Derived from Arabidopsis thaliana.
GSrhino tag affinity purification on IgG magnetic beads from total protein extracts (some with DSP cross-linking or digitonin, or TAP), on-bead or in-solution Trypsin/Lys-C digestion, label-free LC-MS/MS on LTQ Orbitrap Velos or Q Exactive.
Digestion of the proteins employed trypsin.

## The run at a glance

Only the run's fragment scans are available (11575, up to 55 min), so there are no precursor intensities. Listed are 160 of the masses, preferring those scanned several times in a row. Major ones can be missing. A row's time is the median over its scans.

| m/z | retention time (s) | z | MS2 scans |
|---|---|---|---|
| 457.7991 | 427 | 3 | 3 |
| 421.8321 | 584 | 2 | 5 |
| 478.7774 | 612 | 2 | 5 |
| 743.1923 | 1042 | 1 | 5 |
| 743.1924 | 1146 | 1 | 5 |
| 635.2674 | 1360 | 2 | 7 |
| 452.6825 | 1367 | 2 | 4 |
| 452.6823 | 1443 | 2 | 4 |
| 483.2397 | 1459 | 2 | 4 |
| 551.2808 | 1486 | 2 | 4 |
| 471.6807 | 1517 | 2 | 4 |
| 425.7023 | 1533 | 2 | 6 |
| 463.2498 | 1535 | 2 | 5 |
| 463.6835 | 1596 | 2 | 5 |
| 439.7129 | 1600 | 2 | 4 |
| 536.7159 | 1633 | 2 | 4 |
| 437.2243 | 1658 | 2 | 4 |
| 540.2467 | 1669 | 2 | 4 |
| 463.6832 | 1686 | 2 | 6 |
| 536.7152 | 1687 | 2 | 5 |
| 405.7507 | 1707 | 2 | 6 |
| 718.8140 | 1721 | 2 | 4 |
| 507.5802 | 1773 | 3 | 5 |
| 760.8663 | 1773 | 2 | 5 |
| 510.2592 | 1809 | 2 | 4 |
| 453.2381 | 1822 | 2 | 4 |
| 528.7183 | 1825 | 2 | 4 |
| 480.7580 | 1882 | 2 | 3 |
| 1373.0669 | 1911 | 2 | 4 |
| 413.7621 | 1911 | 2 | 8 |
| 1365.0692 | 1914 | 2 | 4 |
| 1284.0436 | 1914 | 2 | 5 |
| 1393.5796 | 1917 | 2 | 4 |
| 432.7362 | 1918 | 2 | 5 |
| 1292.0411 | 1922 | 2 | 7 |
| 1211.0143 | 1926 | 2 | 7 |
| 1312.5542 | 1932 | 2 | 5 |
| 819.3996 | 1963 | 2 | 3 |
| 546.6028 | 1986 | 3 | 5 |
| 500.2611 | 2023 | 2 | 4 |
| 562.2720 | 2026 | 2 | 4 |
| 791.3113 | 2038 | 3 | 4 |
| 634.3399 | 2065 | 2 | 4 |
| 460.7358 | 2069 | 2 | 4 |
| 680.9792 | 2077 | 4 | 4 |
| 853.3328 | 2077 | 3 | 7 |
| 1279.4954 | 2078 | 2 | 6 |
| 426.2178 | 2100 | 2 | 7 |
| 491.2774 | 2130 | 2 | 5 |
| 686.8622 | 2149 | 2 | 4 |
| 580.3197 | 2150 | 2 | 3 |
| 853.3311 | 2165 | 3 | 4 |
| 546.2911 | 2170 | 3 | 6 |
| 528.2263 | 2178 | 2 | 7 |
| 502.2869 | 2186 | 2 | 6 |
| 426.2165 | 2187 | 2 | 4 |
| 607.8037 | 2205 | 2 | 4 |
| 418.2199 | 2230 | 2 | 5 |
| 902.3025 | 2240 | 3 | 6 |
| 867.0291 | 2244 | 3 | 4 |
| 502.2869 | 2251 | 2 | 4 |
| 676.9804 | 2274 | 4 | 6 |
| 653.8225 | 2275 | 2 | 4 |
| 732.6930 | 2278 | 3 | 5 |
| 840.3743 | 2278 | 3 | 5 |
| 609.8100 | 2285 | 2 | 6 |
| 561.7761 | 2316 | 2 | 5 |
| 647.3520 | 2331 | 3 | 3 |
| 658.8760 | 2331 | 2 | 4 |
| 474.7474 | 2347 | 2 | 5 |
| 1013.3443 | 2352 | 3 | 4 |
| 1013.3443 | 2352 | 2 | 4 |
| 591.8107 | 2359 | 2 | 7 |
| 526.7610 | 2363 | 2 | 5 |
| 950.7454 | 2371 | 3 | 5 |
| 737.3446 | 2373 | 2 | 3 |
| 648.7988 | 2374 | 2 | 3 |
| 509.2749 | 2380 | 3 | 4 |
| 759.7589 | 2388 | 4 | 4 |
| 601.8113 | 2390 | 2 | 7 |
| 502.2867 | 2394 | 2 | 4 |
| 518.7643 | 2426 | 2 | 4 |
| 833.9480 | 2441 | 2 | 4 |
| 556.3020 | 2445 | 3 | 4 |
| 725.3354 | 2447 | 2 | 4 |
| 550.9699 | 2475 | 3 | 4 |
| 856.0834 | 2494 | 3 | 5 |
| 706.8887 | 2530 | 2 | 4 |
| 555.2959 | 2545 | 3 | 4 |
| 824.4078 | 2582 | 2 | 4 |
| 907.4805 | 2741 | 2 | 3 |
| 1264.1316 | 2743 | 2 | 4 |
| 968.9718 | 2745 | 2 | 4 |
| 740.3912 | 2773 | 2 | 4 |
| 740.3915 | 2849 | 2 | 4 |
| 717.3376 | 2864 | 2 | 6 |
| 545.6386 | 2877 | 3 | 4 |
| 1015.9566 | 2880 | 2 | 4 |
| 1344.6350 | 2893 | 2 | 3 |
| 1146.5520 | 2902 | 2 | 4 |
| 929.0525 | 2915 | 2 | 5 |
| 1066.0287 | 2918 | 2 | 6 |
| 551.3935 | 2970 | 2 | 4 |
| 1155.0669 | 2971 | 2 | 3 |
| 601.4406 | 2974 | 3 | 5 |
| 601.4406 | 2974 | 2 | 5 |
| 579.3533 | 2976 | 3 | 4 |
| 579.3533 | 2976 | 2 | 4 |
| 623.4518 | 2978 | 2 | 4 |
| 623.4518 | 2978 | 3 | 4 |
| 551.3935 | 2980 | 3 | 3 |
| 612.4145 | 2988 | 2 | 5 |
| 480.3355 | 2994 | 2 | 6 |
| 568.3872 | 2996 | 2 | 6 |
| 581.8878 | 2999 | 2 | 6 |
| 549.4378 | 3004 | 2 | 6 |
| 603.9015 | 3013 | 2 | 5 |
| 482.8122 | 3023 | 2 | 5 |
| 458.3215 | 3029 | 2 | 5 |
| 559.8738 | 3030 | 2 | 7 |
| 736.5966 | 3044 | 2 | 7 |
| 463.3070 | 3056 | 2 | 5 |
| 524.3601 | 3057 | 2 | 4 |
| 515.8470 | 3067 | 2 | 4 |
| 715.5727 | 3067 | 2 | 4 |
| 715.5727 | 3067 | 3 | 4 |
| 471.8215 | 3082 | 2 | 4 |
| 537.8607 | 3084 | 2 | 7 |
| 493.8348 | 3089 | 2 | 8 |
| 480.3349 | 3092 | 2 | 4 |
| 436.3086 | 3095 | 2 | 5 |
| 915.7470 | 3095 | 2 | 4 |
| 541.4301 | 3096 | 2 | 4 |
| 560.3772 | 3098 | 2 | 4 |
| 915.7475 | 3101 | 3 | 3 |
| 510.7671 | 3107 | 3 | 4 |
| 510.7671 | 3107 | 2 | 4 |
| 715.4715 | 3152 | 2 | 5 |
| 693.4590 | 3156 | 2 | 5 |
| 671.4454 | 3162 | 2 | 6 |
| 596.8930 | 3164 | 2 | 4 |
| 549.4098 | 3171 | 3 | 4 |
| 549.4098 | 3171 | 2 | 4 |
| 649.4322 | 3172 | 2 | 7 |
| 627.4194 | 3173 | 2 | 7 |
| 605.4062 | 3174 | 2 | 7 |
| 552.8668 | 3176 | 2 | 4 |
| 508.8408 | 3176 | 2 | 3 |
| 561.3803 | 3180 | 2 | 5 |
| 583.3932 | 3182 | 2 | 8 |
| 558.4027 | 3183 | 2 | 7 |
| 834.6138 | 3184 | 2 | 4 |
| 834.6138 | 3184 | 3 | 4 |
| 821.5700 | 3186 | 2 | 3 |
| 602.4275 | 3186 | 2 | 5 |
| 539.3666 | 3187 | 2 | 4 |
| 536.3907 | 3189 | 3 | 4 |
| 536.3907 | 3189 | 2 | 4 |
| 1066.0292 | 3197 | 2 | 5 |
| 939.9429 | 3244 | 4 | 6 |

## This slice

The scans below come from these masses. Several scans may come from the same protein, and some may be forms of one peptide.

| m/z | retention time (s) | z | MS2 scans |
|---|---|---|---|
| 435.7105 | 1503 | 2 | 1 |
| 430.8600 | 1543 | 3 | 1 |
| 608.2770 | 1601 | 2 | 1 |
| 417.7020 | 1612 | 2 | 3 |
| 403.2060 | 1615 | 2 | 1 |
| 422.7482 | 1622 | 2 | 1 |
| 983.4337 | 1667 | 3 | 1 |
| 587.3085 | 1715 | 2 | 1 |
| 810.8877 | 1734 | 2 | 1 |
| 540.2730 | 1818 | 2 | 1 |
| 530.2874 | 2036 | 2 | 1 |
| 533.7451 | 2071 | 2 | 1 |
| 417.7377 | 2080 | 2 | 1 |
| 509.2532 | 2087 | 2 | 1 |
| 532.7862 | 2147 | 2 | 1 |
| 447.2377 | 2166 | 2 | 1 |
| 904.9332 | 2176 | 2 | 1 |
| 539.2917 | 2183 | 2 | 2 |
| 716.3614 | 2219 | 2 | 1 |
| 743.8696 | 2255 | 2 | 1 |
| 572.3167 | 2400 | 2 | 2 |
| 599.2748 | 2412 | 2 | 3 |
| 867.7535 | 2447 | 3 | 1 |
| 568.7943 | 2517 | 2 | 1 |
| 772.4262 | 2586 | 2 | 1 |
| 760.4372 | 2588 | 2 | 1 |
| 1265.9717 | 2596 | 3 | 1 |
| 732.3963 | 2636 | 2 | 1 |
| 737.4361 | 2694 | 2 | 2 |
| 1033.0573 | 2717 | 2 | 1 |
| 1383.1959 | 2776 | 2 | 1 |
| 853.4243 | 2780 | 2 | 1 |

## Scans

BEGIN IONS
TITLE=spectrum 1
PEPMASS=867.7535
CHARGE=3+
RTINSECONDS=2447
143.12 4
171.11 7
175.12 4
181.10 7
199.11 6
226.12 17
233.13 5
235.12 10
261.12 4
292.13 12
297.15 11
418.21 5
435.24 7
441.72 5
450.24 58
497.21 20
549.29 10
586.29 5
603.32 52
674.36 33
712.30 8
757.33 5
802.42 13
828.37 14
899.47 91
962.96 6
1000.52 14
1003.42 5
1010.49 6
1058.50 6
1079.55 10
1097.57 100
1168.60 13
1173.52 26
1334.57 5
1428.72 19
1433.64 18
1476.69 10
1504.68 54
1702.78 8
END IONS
What it could be: {"GLYQSQPHFDPYAPTPQAPAPYR": "99%"}
From: Ricin B-like lectin EULS3 (EULS3, Q945P1)
Labelled peaks:
* 175.12 = y1
* 435.24 = y3
* 603.32 = y5
* 674.36 = y6
* 802.42 = y7
* 899.47 = y8
* 450.24 = y8++
* 1000.52 = y9
* 1097.57 = y10
* 549.29 = y10++
* 1168.60 = y11
* 1428.72 = y13
* 962.96 = y17++
* 171.11 = b2
* 1058.50 = b9
* 1173.52 = b10
* 1433.64 = b12
* 1504.68 = b13
* 1702.78 = b15
* 418.21 = y3-NH3
* 586.29 = y5-NH3
* 441.72 = y8-NH3++
* 1079.55 = y10-H2O
* 143.12 = a2
* 1476.69 = a13
* 181.10 = int. PT-H2O
* 199.11 = int. PT
* 226.12 = int. QP
* 233.13 = int. PY-CO
* 235.12 = int. PH
* 261.12 = int. PY
* 292.13 = int. YQ
* 297.15 = int. PQA
* 497.21 = int. PHFD
* 757.33 = int. PHFDPY

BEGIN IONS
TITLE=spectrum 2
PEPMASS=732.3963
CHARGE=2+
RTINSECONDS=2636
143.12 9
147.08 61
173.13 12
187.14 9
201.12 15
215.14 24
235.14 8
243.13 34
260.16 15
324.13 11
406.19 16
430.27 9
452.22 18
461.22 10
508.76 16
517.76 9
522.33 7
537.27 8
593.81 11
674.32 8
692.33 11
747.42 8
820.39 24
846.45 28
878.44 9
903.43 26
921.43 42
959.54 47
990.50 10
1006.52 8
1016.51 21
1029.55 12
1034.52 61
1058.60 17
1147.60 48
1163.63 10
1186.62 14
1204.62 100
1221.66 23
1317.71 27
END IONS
What it could be: {"LEYVLTQLEDLK": "90%"}
From: Mediator of RNA polymerase II transcription subunit 11 (MED11, Q6ID77)
Labelled peaks:
* 846.45 = y7
* 959.54 = y8
* 1058.60 = y9
* 1221.66 = y10
* 243.13 = b2
* 406.19 = b3
* 1204.62 = b10
* 1317.71 = b11
* 1186.62 = b10-H2O
* 215.14 = a2

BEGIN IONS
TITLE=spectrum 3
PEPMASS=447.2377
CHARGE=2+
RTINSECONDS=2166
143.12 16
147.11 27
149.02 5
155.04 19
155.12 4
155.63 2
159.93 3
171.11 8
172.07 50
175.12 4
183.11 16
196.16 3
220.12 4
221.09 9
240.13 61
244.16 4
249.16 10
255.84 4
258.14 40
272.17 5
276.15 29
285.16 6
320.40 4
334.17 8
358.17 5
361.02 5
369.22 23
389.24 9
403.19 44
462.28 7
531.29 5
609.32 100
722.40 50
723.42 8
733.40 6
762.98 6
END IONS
What it could be: {"GNLYGLEK": "95%"}
From: La-related protein 1A (LARP1A, Q940X9)
Labelled peaks:
* 147.11 = y1
* 276.15 = y2
* 389.24 = y3
* 609.32 = y5
* 722.40 = y6
* 172.07 = b2
* 285.16 = b3
* 258.14 = y2-H2O
* 155.04 = b2-NH3
* 143.12 = int. GL-CO
* 171.11 = int. GL
* 221.09 = int. YG
* 334.17 = int. LYG

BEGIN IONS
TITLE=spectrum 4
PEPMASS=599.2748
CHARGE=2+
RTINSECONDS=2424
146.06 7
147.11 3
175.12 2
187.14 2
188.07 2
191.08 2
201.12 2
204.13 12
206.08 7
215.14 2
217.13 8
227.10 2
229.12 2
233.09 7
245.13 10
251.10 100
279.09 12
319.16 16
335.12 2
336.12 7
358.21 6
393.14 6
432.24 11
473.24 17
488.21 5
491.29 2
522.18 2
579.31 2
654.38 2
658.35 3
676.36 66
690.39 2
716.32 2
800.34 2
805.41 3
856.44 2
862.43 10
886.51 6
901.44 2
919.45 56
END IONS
What it could be: {"DYGGEPFIDGK": "85%", "DYGGEPFLDGK": "10%"}
From: Multiple organellar RNA editing factor 8, chloroplastic/mitochondrial (MORF8, Q9LKA5)
Labelled peaks under the best match:
* 147.11 = y1
* 204.13 = y2
* 319.16 = y3
* 432.24 = y4
* 579.31 = y5
* 676.36 = y6
* 805.41 = y7
* 862.43 = y8
* 919.45 = y9
* 279.09 = b2
* 336.12 = b3
* 393.14 = b4
* 522.18 = b5
* 658.35 = y6-H2O
* 901.44 = y9-H2O
* 251.10 = a2
* 201.12 = int. ID-CO
* 217.13 = int. PF-CO
* 227.10 = int. EP
* 229.12 = int. ID
* 245.13 = int. PF
* 358.21 = int. PFI
* 473.24 = int. PFID

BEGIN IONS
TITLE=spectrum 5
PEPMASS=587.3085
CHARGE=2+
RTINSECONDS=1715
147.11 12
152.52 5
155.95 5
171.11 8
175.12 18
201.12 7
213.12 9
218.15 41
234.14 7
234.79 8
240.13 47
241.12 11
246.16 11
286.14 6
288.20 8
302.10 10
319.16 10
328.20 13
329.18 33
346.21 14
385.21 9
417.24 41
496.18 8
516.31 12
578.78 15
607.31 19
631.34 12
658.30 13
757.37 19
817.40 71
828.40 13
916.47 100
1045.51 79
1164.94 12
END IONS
What it could be: {"KEVDDAVAQAK": "99%"}
From: Pyruvate dehydrogenase E1 component subunit alpha-2, mitochondrial (IAR4, Q8H1Y0)
Labelled peaks:
* 147.11 = y1
* 218.15 = y2
* 346.21 = y3
* 417.24 = y4
* 516.31 = y5
* 817.40 = y8
* 916.47 = y9
* 1045.51 = y10
* 658.30 = b6
* 757.37 = b7
* 828.40 = b8
* 201.12 = y2-NH3
* 328.20 = y3-H2O
* 329.18 = y3-NH3
* 240.13 = b2-H2O
* 241.12 = b2-NH3
* 171.11 = int. AV
* 286.14 = int. DAV
* 302.10 = int. DDA

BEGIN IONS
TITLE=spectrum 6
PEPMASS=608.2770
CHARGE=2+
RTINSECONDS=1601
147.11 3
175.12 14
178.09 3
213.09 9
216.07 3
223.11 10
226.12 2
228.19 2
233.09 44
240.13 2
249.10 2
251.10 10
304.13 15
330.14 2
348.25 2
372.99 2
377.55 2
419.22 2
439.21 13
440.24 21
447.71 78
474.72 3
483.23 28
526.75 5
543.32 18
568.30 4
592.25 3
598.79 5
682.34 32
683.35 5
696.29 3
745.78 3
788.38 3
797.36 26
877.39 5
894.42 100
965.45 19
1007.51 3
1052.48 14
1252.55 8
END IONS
What it could be: {"YSAPDNQHQR": "99%"}
From: hypothetical protein (AN1_LOCUS1100, A0A654E8D7)
Labelled peaks:
* 175.12 = y1
* 440.24 = y3
* 568.30 = y4
* 682.34 = y5
* 797.36 = y6
* 894.42 = y7
* 447.71 = y7++
* 965.45 = y8
* 483.23 = y8++
* 1052.48 = y9
* 526.75 = y9++
* 251.10 = b2
* 877.39 = y7-NH3
* 439.21 = y7-NH3++
* 474.72 = y8-NH3++
* 233.09 = b2-H2O
* 304.13 = b3-H2O
* 223.11 = a2
* 213.09 = int. PD
* 592.25 = int. PDNQH

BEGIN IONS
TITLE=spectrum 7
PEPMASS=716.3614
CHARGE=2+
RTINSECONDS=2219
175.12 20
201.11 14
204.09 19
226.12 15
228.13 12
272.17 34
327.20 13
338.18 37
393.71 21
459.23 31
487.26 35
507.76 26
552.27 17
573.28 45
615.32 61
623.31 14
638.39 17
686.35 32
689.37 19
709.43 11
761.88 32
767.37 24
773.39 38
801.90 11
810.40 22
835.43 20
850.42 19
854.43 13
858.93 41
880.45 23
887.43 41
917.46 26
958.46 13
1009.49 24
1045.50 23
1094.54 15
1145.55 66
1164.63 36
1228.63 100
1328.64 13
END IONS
What it could be: {"SVVHEIGSAVDYR": "99%"}
From: hypothetical protein (AXX17_At4g34950, A0A178UYG0)
Labelled peaks:
* 175.12 = y1
* 338.18 = y2
* 623.31 = y5
* 767.37 = y7
* 1009.49 = y9
* 552.27 = b5
* 880.45 = b9
* 1094.54 = b11

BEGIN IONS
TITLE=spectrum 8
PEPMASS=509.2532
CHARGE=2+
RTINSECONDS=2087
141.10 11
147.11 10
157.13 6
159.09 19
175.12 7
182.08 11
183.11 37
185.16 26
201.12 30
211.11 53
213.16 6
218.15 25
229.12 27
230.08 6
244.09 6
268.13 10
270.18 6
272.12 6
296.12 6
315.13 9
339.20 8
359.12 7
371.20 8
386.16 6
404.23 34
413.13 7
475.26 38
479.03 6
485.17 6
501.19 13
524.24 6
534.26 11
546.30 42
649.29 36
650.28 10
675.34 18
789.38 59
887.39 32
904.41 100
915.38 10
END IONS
What it could be: {"LDNEAAWAK": "99%"}
From: DUF7725 domain-containing protein (At5g53620, A0A178UAS7)
Labelled peaks:
* 147.11 = y1
* 218.15 = y2
* 404.23 = y3
* 475.26 = y4
* 546.30 = y5
* 675.34 = y6
* 789.38 = y7
* 904.41 = y8
* 229.12 = b2
* 887.39 = y8-NH3
* 211.11 = b2-H2O
* 201.12 = a2
* 230.08 = int. DN
* 244.09 = int. NE
* 272.12 = int. EAA
* 315.13 = int. NEA
* 359.12 = int. DNE
* 386.16 = int. NEAA
* 159.09 = immonium W

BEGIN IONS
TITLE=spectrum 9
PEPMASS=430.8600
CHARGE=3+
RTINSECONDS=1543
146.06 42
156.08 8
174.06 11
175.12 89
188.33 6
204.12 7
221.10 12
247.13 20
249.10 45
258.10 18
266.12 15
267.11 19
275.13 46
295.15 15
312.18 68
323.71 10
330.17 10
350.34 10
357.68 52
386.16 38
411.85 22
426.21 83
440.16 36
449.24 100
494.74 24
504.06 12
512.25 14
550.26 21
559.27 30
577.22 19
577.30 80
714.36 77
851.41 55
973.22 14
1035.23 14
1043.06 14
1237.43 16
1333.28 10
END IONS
What it could be: {"[Acetyl]-MEHHHQHHR": "99%"}
From: Ricin B-like lectin EULS3 (EULS3, Q945P1)
Labelled peaks:
* 175.12 = y1
* 312.18 = y2
* 449.24 = y3
* 577.30 = y4
* 714.36 = y5
* 357.68 = y5++
* 851.41 = y6
* 426.21 = y6++
* 494.74 = y7++
* 559.27 = y8++
* 174.06 = b1
* 440.16 = b3
* 577.22 = b4
* 295.15 = y2-NH3
* 550.26 = y8-H2O++
* 146.06 = a1
* 247.13 = int. HH-CO
* 249.10 = int. EH-H2O
* 266.12 = int. HQ
* 267.11 = int. EH
* 275.13 = int. HH

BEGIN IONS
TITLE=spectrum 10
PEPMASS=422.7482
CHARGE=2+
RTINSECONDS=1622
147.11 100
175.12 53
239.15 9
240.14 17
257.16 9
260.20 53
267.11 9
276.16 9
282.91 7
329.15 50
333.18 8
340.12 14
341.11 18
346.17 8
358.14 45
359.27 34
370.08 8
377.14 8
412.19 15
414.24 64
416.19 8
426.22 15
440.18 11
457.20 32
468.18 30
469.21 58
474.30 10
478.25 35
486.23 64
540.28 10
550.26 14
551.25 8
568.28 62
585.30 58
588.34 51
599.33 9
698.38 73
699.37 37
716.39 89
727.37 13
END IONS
What it could be: {"KQNDVLK": "99%"}
From: Large ribosomal subunit protein eL21x/eL21w (RPL21E, Q9FDZ9)
Labelled peaks:
* 147.11 = y1
* 260.20 = y2
* 359.27 = y3
* 474.30 = y4
* 588.34 = y5
* 716.39 = y6
* 257.16 = b2
* 486.23 = b4
* 585.30 = b5
* 698.38 = b6
* 699.37 = y6-NH3
* 239.15 = b2-H2O
* 240.14 = b2-NH3
* 469.21 = b4-NH3
* 568.28 = b5-NH3
* 414.24 = parent-NH3++
* 329.15 = int. NDV
* 358.14 = int. QND
* 457.20 = int. QNDV

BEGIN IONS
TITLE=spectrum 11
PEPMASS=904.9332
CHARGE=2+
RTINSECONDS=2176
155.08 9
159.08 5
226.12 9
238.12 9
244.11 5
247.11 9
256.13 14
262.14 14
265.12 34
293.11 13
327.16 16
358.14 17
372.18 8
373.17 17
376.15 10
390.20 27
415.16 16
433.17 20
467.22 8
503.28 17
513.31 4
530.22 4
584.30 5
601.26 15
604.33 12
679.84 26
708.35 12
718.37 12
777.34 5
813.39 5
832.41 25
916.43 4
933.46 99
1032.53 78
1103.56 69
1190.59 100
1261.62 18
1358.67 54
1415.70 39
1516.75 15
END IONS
What it could be: {"EYTGPASAVTNNTIQDK": "99%"}
From: hypothetical protein (AT9943_LOCUS14297, A0A7G2EW36)
Labelled peaks:
* 262.14 = y2
* 390.20 = y3
* 503.28 = y4
* 604.33 = y5
* 718.37 = y6
* 832.41 = y7
* 933.46 = y8
* 1032.53 = y9
* 1103.56 = y10
* 1190.59 = y11
* 1261.62 = y12
* 1358.67 = y13
* 679.84 = y13++
* 1415.70 = y14
* 708.35 = y14++
* 1516.75 = y15
* 293.11 = b2
* 777.34 = b8
* 372.18 = y3-H2O
* 373.17 = y3-NH3
* 916.43 = y8-NH3
* 376.15 = b3-H2O
* 433.17 = b4-H2O
* 530.22 = b5-H2O
* 601.26 = b6-H2O
* 265.12 = a2
* 155.08 = int. GP
* 226.12 = int. GPA
* 238.12 = int. TGP-H2O
* 256.13 = int. TGP
* 327.16 = int. TGPA

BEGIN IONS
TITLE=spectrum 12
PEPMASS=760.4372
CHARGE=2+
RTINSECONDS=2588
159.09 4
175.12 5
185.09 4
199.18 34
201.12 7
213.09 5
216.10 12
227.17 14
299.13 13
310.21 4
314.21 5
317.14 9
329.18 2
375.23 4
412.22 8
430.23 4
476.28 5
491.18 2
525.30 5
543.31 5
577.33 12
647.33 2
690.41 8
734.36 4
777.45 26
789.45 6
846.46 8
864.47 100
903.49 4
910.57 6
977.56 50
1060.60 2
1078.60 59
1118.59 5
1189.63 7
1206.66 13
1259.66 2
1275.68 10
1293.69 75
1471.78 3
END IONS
What it could be: {"LISQTISSLTTSLR": "99%"}
From: Tubulin alpha-1 chain (TUBA1, P11139)
Labelled peaks:
* 175.12 = y1
* 375.23 = y3
* 476.28 = y4
* 577.33 = y5
* 690.41 = y6
* 777.45 = y7
* 864.47 = y8
* 977.56 = y9
* 1078.60 = y10
* 1206.66 = y11
* 1293.69 = y12
* 227.17 = b2
* 314.21 = b3
* 543.31 = b5
* 846.46 = y8-H2O
* 1060.60 = y10-H2O
* 1189.63 = y11-NH3
* 1275.68 = y12-H2O
* 525.30 = b5-H2O
* 199.18 = a2
* 201.12 = int. IS
* 216.10 = int. SQ
* 299.13 = int. SQT-H2O
* 317.14 = int. SQT
* 329.18 = int. ISQ
* 430.23 = int. ISQT

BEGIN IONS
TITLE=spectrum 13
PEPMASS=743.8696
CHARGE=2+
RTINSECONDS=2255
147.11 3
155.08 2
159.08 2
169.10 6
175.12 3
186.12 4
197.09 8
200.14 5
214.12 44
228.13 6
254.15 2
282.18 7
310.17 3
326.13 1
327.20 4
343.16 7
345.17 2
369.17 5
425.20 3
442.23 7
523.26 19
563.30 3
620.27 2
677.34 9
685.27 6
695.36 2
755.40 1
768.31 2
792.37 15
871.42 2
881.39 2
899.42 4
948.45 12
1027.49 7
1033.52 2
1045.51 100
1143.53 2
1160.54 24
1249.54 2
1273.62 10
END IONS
What it could be: {"VNIDPGVDNSDTLK": "99%"}
From: a variant or close relative of Chaperone protein dnaJ GFA2, mitochondrial (GFA2, Q8GWW8)
Labelled peaks:
* 147.11 = y1
* 563.30 = y5
* 677.34 = y6
* 792.37 = y7
* 948.45 = y9
* 1045.51 = y10
* 523.26 = y10++
* 1160.54 = y11
* 1273.62 = y12
* 214.12 = b2
* 327.20 = b3
* 442.23 = b4
* 695.36 = b7
* 1027.49 = y10-H2O
* 197.09 = b2-NH3
* 310.17 = b3-NH3
* 425.20 = b4-NH3
* 186.12 = a2
* 155.08 = int. PG
* 200.14 = int. NI-CO
* 228.13 = int. NI
* 254.15 = int. PGV
* 343.16 = int. NID
* 369.17 = int. DPGV

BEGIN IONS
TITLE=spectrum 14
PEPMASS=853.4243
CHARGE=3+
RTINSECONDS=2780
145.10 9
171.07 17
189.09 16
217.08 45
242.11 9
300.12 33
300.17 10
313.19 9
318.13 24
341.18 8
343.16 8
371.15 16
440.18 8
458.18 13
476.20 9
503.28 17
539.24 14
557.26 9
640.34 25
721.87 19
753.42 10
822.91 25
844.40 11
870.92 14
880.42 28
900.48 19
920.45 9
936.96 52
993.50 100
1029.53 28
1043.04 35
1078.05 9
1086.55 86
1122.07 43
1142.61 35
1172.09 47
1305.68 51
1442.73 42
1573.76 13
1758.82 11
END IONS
What it could be: unidentified

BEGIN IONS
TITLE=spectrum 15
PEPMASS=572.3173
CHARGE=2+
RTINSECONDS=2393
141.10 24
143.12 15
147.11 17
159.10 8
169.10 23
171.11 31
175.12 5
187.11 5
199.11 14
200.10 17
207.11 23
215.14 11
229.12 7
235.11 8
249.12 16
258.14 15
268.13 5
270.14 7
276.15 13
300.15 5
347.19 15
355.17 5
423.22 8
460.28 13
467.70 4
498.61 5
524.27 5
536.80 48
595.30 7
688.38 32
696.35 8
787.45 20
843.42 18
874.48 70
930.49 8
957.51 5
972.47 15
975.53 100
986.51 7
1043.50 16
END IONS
What it could be: {"APTSVDLLAEK": "99%"}
From: hypothetical protein (AN1_LOCUS1100, A0A654E8D7)
Labelled peaks:
* 147.11 = y1
* 276.15 = y2
* 347.19 = y3
* 460.28 = y4
* 688.38 = y6
* 787.45 = y7
* 874.48 = y8
* 975.53 = y9
* 536.80 = y10++
* 169.10 = b2
* 270.14 = b3
* 258.14 = y2-H2O
* 957.51 = y9-H2O
* 141.10 = a2
* 171.11 = int. PT-CO
* 187.11 = int. SV
* 199.11 = int. PT
* 229.12 = int. DL

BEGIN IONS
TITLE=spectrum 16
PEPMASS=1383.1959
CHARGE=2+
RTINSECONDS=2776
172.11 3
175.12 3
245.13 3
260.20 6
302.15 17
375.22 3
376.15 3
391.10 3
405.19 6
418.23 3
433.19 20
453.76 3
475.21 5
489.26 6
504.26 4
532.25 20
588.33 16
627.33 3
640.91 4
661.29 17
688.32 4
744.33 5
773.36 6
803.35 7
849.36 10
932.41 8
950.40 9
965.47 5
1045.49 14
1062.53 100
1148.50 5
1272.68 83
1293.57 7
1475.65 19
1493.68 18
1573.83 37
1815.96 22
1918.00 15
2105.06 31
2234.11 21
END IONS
What it could be: {"PGFMVEGMTLETVTPIPYDVVNDLK": "99%"}
From: Large ribosomal subunit protein eL21x/eL21w (RPL21E, Q9FDZ9) (or a close relative)
Labelled peaks:
* 260.20 = y2
* 375.22 = y3
* 489.26 = y4
* 588.33 = y5
* 1062.53 = y9
* 1272.68 = y11
* 1573.83 = y14
* 1815.96 = y16
* 2105.06 = y19
* 2234.11 = y20
* 302.15 = b3
* 433.19 = b4
* 532.25 = b5
* 661.29 = b6
* 849.36 = b8
* 950.40 = b9
* 1293.57 = b12
* 1493.68 = b14
* 1045.49 = b10-H2O
* 405.19 = a4
* 504.26 = a5
* 376.15 = int. PYD
* 475.21 = int. MTLE
* 688.32 = int. PYDVVN

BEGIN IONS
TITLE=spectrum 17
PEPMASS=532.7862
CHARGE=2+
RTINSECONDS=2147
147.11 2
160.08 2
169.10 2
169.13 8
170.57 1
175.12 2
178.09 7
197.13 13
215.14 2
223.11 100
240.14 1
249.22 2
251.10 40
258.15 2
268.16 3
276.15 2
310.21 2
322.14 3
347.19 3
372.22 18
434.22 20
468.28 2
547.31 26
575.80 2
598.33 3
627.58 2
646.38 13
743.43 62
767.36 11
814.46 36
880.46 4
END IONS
What it could be: {"SYAPVISAEK": "99%"}
From: Tubulin alpha-2 chain (TUBA2, B9DGT7) (or a close relative)
Labelled peaks:
* 147.11 = y1
* 276.15 = y2
* 347.19 = y3
* 434.22 = y4
* 547.31 = y5
* 646.38 = y6
* 743.43 = y7
* 372.22 = y7++
* 814.46 = y8
* 251.10 = b2
* 322.14 = b3
* 258.15 = y2-H2O
* 223.11 = a2
* 169.10 = int. AP
* 169.13 = int. PV-CO
* 197.13 = int. PV
* 268.16 = int. APV
* 310.21 = int. PVI
* 468.28 = int. PVISA

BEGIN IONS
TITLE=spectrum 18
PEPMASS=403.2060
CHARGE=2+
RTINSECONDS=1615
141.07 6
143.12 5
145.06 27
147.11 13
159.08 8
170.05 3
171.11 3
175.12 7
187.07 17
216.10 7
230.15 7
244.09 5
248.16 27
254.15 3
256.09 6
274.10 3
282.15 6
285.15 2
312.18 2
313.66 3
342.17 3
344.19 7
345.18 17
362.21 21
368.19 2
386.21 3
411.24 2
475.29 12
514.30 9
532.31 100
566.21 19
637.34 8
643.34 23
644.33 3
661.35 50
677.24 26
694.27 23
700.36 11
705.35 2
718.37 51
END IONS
What it could be: {"SGEGLNTK": "99%"}
From: La-related protein 1A (LARP1A, Q940X9)
Labelled peaks:
* 147.11 = y1
* 248.16 = y2
* 362.21 = y3
* 475.29 = y4
* 532.31 = y5
* 661.35 = y6
* 718.37 = y7
* 145.06 = b2
* 274.10 = b3
* 230.15 = y2-H2O
* 344.19 = y3-H2O
* 345.18 = y3-NH3
* 514.30 = y5-H2O
* 643.34 = y6-H2O
* 700.36 = y7-H2O
* 256.09 = b3-H2O
* 143.12 = int. GL-CO
* 159.08 = int. GE-CO
* 171.11 = int. GL
* 187.07 = int. GE
* 216.10 = int. NT
* 244.09 = int. GEG
* 285.15 = int. GLN
* 386.21 = int. GLNT

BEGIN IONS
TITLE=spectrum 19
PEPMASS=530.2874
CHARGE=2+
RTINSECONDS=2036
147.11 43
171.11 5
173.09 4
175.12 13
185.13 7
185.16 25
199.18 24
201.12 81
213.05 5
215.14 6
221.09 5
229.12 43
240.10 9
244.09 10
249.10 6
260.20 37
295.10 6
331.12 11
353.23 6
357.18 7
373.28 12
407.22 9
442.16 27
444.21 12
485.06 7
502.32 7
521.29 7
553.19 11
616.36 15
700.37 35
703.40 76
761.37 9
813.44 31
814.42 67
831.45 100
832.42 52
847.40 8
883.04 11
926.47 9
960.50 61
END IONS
What it could be: {"VEQSNELLK": "99%"}
From: Pentatricopeptide repeat-containing protein At3g02490, mitochondrial (C24_LOCUS22266, A0A5S9Y4W8)
Labelled peaks:
* 147.11 = y1
* 260.20 = y2
* 373.28 = y3
* 502.32 = y4
* 616.36 = y5
* 703.40 = y6
* 831.45 = y7
* 960.50 = y8
* 229.12 = b2
* 357.18 = b3
* 444.21 = b4
* 813.44 = y7-H2O
* 814.42 = y7-NH3
* 407.22 = y7-H2O++
* 201.12 = a2
* 521.29 = parent-H2O++
* 244.09 = int. NE
* 331.12 = int. SNE

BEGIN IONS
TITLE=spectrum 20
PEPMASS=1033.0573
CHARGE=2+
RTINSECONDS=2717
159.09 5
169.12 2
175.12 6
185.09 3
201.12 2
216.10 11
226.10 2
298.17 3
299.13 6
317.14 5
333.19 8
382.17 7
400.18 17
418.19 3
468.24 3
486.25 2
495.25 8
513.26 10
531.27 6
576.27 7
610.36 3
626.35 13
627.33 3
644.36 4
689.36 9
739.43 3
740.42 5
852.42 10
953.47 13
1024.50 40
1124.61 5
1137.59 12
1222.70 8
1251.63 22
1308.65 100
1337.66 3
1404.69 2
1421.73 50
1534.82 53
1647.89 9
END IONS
What it could be: {"TNTTILLGNIATYLNEGTR": "90%"}
From: Kinase family with ARM repeat domain-containing protein (CTEXP, F4II29)
Labelled peaks:
* 175.12 = y1
* 333.19 = y3
* 576.27 = y5
* 689.36 = y6
* 852.42 = y7
* 953.47 = y8
* 1024.50 = y9
* 1137.59 = y10
* 1251.63 = y11
* 1308.65 = y12
* 1421.73 = y13
* 1534.82 = y14
* 1647.89 = y15
* 216.10 = b2
* 317.14 = b3
* 418.19 = b4
* 531.27 = b5
* 644.36 = b6
* 1404.69 = y13-NH3
* 299.13 = b3-H2O
* 400.18 = b4-H2O
* 513.26 = b5-H2O
* 626.35 = b6-H2O
* 627.33 = b6-NH3
* 739.43 = b7-H2O

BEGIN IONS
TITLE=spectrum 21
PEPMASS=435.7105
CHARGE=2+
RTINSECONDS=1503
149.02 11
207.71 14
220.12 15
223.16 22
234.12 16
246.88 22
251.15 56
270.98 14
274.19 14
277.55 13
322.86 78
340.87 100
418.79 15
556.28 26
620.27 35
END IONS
What it could be: {"LHPDM[Oxidation]NK": "60%"}
From: Chaperone protein dnaJ GFA2, mitochondrial (GFA2, Q8GWW8), if the peptide is right
Labelled peaks:
* 620.27 = y5
* 251.15 = b2
* 556.28 = y5-CH4SO
* 223.16 = a2

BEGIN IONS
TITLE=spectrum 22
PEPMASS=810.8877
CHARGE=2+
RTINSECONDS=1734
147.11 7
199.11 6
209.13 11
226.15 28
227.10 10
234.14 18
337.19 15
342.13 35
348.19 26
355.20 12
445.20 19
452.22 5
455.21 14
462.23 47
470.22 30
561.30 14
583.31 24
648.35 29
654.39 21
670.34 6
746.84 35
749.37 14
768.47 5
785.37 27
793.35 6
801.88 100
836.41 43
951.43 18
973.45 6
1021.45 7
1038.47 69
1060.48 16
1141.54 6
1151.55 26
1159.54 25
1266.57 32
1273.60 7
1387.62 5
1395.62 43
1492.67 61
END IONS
What it could be: {"KPEDISDSTSVNNSK": "99%"}
From: hypothetical protein (At5g12120, A0A178U7T2)
Labelled peaks:
* 147.11 = y1
* 234.14 = y2
* 348.19 = y3
* 462.23 = y4
* 561.30 = y5
* 749.37 = y7
* 836.41 = y8
* 951.43 = y9
* 1038.47 = y10
* 1151.55 = y11
* 1266.57 = y12
* 1395.62 = y13
* 1492.67 = y14
* 746.84 = y14++
* 226.15 = b2
* 355.20 = b3
* 470.22 = b4
* 583.31 = b5
* 670.34 = b6
* 785.37 = b7
* 973.45 = b9
* 1060.48 = b10
* 1159.54 = b11
* 1273.60 = b12
* 1387.62 = b13
* 445.20 = y4-NH3
* 1021.45 = y10-NH3
* 209.13 = b2-NH3
* 337.19 = b3-H2O
* 452.22 = b4-H2O
* 1141.54 = b11-H2O
* 801.88 = parent-H2O++
* 199.11 = int. PE-CO
* 227.10 = int. PE
* 342.13 = int. PED
* 455.21 = int. PEDI

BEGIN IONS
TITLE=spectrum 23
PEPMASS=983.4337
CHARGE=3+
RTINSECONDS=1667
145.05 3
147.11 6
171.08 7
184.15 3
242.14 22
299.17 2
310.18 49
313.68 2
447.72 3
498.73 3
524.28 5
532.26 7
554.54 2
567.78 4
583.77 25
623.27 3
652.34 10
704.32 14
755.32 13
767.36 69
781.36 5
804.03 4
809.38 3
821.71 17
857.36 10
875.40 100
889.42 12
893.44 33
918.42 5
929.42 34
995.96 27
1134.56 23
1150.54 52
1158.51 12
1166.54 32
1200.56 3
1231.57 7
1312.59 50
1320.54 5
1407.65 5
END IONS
What it could be: none found

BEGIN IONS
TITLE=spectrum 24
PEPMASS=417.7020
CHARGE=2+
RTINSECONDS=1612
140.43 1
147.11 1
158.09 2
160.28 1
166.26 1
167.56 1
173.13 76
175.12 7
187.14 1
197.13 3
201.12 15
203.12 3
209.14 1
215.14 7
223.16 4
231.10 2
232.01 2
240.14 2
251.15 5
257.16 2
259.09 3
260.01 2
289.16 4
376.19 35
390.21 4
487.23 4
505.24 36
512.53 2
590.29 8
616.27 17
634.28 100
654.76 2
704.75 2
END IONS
What it could be: {"TVEENSR": "80%"}
From: CYP71B24 (AXX17_At3g28430, A0A178V7Y0), if the peptide is right
Labelled peaks:
* 175.12 = y1
* 376.19 = y3
* 505.24 = y4
* 634.28 = y5
* 201.12 = b2
* 158.09 = y1-NH3
* 487.23 = y4-H2O
* 616.27 = y5-H2O
* 173.13 = a2
* 231.10 = int. EE-CO
* 259.09 = int. EE

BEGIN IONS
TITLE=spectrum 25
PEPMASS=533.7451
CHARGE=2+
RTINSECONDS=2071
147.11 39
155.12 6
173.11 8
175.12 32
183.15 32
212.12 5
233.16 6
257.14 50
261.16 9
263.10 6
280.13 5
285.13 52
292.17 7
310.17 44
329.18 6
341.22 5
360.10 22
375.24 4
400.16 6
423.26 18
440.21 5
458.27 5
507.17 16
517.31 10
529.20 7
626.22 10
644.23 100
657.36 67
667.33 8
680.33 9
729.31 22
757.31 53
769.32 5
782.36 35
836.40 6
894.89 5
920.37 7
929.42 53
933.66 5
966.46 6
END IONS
What it could be: {"HFDEDLYK": "99%"}
From: La-related protein 1A (LARP1A, Q940X9)
Labelled peaks:
* 147.11 = y1
* 310.17 = y2
* 423.26 = y3
* 667.33 = y5
* 782.36 = y6
* 929.42 = y7
* 285.13 = b2
* 400.16 = b3
* 529.20 = b4
* 644.23 = b5
* 757.31 = b6
* 920.37 = b7
* 292.17 = y2-H2O
* 626.22 = b5-H2O
* 257.14 = a2
* 729.31 = a6
* 263.10 = int. FD
* 360.10 = int. DED
* 507.17 = int. FDED

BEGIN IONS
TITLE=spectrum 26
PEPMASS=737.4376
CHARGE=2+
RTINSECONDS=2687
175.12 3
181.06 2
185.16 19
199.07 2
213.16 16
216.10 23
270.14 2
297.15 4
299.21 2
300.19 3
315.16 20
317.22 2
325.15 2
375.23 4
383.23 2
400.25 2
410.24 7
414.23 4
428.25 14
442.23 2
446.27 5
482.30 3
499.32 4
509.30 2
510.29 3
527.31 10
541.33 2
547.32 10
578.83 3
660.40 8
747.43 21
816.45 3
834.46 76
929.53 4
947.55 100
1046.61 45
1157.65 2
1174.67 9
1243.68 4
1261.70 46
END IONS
What it could be: {"LVSQVISSLTASLR": "99%"}
From: Tubulin alpha-2 chain (TUBA2, B9DGT7) (or a close relative)
Labelled peaks:
* 175.12 = y1
* 375.23 = y3
* 446.27 = y4
* 547.32 = y5
* 660.40 = y6
* 747.43 = y7
* 834.46 = y8
* 947.55 = y9
* 1046.61 = y10
* 1174.67 = y11
* 1261.70 = y12
* 213.16 = b2
* 300.19 = b3
* 428.25 = b4
* 527.31 = b5
* 816.45 = y8-H2O
* 929.53 = y9-H2O
* 1157.65 = y11-NH3
* 578.83 = y11-H2O++
* 1243.68 = y12-H2O
* 410.24 = b4-H2O
* 509.30 = b5-H2O
* 510.29 = b5-NH3
* 185.16 = a2
* 400.25 = a4
* 499.32 = a5
* 216.10 = int. SQ
* 297.15 = int. VSQ-H2O
* 315.16 = int. VSQ
* 414.23 = int. VSQV

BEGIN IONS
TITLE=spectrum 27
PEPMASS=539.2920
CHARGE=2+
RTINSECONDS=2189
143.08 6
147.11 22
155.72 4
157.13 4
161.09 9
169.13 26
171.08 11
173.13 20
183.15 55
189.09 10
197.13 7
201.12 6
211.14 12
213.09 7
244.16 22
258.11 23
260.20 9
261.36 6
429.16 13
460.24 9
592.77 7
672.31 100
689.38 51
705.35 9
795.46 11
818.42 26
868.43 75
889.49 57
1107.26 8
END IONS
What it could be: not identified

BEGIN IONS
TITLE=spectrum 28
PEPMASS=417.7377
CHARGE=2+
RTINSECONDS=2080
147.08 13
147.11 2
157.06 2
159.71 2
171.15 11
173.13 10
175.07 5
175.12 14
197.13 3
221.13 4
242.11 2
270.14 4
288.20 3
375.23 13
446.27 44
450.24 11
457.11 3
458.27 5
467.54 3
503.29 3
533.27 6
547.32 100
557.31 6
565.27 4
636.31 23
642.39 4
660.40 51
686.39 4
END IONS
Compared with scan 26, the neutral mass is about 639.40 Da lighter. The peaks in common include that scan's y1, y3, y4, y5 and y6.
What it could be: {"SSLTASLR": "99%"}
From: Tubulin alpha-2 chain (TUBA2, B9DGT7) (or a close relative)
Labelled peaks:
* 175.12 = y1
* 288.20 = y2
* 375.23 = y3
* 446.27 = y4
* 547.32 = y5
* 660.40 = y6
* 175.07 = b2
* 642.39 = y6-H2O
* 157.06 = b2-H2O
* 270.14 = b3-H2O
* 147.08 = a2

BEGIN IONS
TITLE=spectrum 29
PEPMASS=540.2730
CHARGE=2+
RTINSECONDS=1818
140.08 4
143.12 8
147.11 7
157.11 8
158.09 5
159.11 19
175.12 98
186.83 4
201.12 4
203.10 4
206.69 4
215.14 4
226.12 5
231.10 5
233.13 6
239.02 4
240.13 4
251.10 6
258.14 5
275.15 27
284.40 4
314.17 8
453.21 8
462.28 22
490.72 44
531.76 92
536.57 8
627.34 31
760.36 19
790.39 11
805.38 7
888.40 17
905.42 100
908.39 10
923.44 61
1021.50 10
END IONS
What it could be: {"RYGIHYDR": "99%"}
From: THO complex subunit 4B (ALY2, Q8L719)
Labelled peaks:
* 175.12 = y1
* 453.21 = y3
* 760.36 = y6
* 923.44 = y7
* 627.34 = b5
* 314.17 = b5++
* 790.39 = b6
* 905.42 = b7
* 157.11 = y1-H2O
* 158.09 = y1-NH3
* 888.40 = b7-NH3
* 531.76 = parent-NH3++

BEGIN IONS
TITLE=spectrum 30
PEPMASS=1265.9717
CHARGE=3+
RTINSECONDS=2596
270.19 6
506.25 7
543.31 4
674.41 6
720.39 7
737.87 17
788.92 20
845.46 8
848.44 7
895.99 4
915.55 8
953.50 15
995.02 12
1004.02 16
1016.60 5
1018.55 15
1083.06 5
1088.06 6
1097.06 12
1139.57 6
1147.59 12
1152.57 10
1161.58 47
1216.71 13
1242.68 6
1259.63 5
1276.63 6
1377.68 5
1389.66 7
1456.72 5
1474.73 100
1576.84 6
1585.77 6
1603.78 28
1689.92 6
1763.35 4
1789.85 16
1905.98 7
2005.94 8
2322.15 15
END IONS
What it could be: {"RIPGLHQITSIGSTDITDTWEPTEEGLQTIETTR": "99%"}
From: hypothetical protein (AT9943_LOCUS1748, A0A7G2DUN1)
Labelled peaks:
* 506.25 = y4
* 720.39 = y6
* 848.44 = y7
* 1018.55 = y9
* 1147.59 = y10
* 1276.63 = y11
* 1377.68 = y12
* 1474.73 = y13
* 737.87 = y13++
* 1603.78 = y14
* 1789.85 = y15
* 2005.94 = y17
* 270.19 = b2
* 674.41 = b6
* 915.55 = b8
* 1016.60 = b9
* 1216.71 = b11
* 1576.84 = b15
* 788.92 = b15++
* 1689.92 = b16
* 845.46 = b16++
* 895.99 = b17++
* 1905.98 = b18
* 953.50 = b18++
* 1004.02 = b19++
* 1097.06 = b20++
* 2322.15 = b21
* 1161.58 = b21++
* 1389.66 = b25++
* 1456.72 = y13-H2O
* 1585.77 = y14-H2O
* 543.31 = b10-H2O++
* 995.02 = b19-H2O++
* 1088.06 = b20-H2O++
* 1152.57 = b21-H2O++

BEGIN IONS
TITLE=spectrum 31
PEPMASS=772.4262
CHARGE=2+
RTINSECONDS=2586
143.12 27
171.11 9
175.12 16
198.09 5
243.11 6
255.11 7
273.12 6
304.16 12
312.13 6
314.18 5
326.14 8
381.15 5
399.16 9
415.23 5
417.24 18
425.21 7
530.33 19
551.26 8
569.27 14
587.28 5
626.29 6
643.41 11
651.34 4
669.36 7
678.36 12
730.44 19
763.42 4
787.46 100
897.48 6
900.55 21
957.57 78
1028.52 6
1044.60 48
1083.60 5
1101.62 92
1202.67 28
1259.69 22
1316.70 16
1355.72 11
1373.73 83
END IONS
What it could be: {"AVGGGTGSGLGSLLLER": "99%"}
From: Tubulin alpha-2 chain (TUBA2, B9DGT7) (or a close relative)
Labelled peaks:
* 175.12 = y1
* 304.16 = y2
* 417.24 = y3
* 530.33 = y4
* 643.41 = y5
* 730.44 = y6
* 787.46 = y7
* 900.55 = y8
* 957.57 = y9
* 1044.60 = y10
* 1101.62 = y11
* 1202.67 = y12
* 1259.69 = y13
* 1316.70 = y14
* 1373.73 = y15
* 171.11 = b2
* 587.28 = b8
* 1083.60 = y11-H2O
* 1355.72 = y15-H2O
* 678.36 = y15-H2O++
* 425.21 = b6-H2O
* 569.27 = b8-H2O
* 626.29 = b9-H2O
* 143.12 = a2
* 763.42 = parent-H2O++
* 273.12 = int. GGGT

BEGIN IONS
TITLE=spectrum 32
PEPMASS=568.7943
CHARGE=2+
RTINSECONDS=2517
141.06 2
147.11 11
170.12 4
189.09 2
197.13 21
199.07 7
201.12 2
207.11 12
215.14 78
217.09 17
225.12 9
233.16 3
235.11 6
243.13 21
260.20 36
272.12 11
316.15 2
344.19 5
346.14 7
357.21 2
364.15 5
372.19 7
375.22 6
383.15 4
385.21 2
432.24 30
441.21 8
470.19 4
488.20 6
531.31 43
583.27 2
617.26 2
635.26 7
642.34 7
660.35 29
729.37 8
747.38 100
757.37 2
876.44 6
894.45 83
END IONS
What it could be: {"ELFSEVGDLK": "99%"}
From: THO complex subunit 4B (ALY2, Q8L719)
Labelled peaks:
* 147.11 = y1
* 260.20 = y2
* 375.22 = y3
* 432.24 = y4
* 531.31 = y5
* 660.35 = y6
* 747.38 = y7
* 894.45 = y8
* 243.13 = b2
* 357.21 = y3-H2O
* 642.34 = y6-H2O
* 729.37 = y7-H2O
* 876.44 = y8-H2O
* 225.12 = b2-H2O
* 372.19 = b3-H2O
* 215.14 = a2
* 207.11 = int. FS-CO
* 235.11 = int. FS
* 272.12 = int. VGD
* 316.15 = int. SEV
* 346.14 = int. FSE-H2O
* 364.15 = int. FSE
* 385.21 = int. VGDL

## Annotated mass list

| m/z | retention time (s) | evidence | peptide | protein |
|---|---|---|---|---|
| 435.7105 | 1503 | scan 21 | LHPDM[Oxidation]NK (uncertain) | GFA2, if the peptide is right |
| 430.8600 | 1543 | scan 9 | [Acetyl]-MEHHHQHHR | EULS3 |
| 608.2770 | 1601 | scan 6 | YSAPDNQHQR | hypothetical protein (A0A654E8D7) |
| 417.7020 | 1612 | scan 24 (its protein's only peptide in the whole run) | TVEENSR (uncertain) | CYP71B24 (A0A178V7Y0), if the peptide is right (rests on one peptide) |
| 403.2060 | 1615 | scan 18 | SGEGLNTK | LARP1A |
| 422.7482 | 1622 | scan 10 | KQNDVLK | RPL21E |
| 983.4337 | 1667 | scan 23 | unknown | - |
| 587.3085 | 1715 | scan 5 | KEVDDAVAQAK | IAR4 |
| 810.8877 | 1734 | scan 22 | KPEDISDSTSVNNSK | hypothetical protein (A0A178U7T2) |
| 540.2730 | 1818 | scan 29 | RYGIHYDR | ALY2 |
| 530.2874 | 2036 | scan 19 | VEQSNELLK | Pentatricopeptide repeat-containing protein At3g02490, mitochondrial (A0A5S9Y4W8) |
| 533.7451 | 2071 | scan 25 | HFDEDLYK | LARP1A |
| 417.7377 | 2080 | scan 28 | SSLTASLR | TUBA2 (or a close relative) |
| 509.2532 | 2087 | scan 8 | LDNEAAWAK | DUF7725 domain-containing protein (A0A178UAS7) |
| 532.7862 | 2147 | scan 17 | SYAPVISAEK | TUBA2 (or a close relative) |
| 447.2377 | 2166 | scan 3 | GNLYGLEK | LARP1A |
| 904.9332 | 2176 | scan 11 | EYTGPASAVTNNTIQDK | hypothetical protein (A0A7G2EW36) |
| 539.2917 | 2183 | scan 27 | unknown | - |
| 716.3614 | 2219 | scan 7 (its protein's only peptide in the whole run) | SVVHEIGSAVDYR | hypothetical protein (A0A178UYG0) (rests on one peptide) |
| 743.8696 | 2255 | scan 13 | VNIDPGVDNSDTLK | a variant or close relative of GFA2 |
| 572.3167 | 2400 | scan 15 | APTSVDLLAEK | hypothetical protein (A0A654E8D7) |
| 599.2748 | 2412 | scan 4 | DYGGEPFIDGK | MORF8 |
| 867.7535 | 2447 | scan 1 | GLYQSQPHFDPYAPTPQAPAPYR | EULS3 |
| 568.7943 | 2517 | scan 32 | ELFSEVGDLK | ALY2 |
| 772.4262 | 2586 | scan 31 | AVGGGTGSGLGSLLLER | TUBA2 (or a close relative) |
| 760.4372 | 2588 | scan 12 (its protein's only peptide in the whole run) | LISQTISSLTTSLR | TUBA1 (rests on one peptide) |
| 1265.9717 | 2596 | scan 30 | RIPGLHQITSIGSTDITDTWEPTEEGLQTIETTR | hypothetical protein (A0A7G2DUN1) |
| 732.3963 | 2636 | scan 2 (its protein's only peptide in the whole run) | LEYVLTQLEDLK | MED11 (rests on one peptide) |
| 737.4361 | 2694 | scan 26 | LVSQVISSLTASLR | TUBA2 (or a close relative) |
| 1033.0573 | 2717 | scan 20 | TNTTILLGNIATYLNEGTR | CTEXP |
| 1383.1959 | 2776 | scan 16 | PGFMVEGMTLETVTPIPYDVVNDLK | RPL21E (or a close relative) |
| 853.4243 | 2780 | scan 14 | unknown | - |

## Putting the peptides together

- Scans 1 and 9: 2 peptides of Ricin B-like lectin EULS3 (EULS3, Q945P1). These scans cover residues 1-9 and 38-60 of its 317 residues.
- Scans 3, 18 and 25: 3 peptides of La-related protein 1A (LARP1A, Q940X9). These scans cover residues 548-555, 750-757 and 770-777 of its 826 residues.
- Scans 6 and 15: 2 peptides of hypothetical protein (AN1_LOCUS1100, A0A654E8D7). These scans cover residues 118-127 and 257-267 of its 1188 residues.
- Scans 10 and 16: 2 peptides of Large ribosomal subunit protein eL21x/eL21w (RPL21E, Q9FDZ9). These scans cover residues 110-116 and 137-161 of its 164 residues. 1 of the peptides could also come from a close relative.
- Scans 17, 26, 28 and 31: 4 peptides of Tubulin alpha-2 chain (TUBA2, B9DGT7). These scans cover residues 140-156, 230-243 and 271-280 of its 450 residues. Each could also come from a close relative.
- Scans 29 and 32: 2 peptides of THO complex subunit 4B (ALY2, Q8L719). These scans cover residues 126-143 of its 292 residues.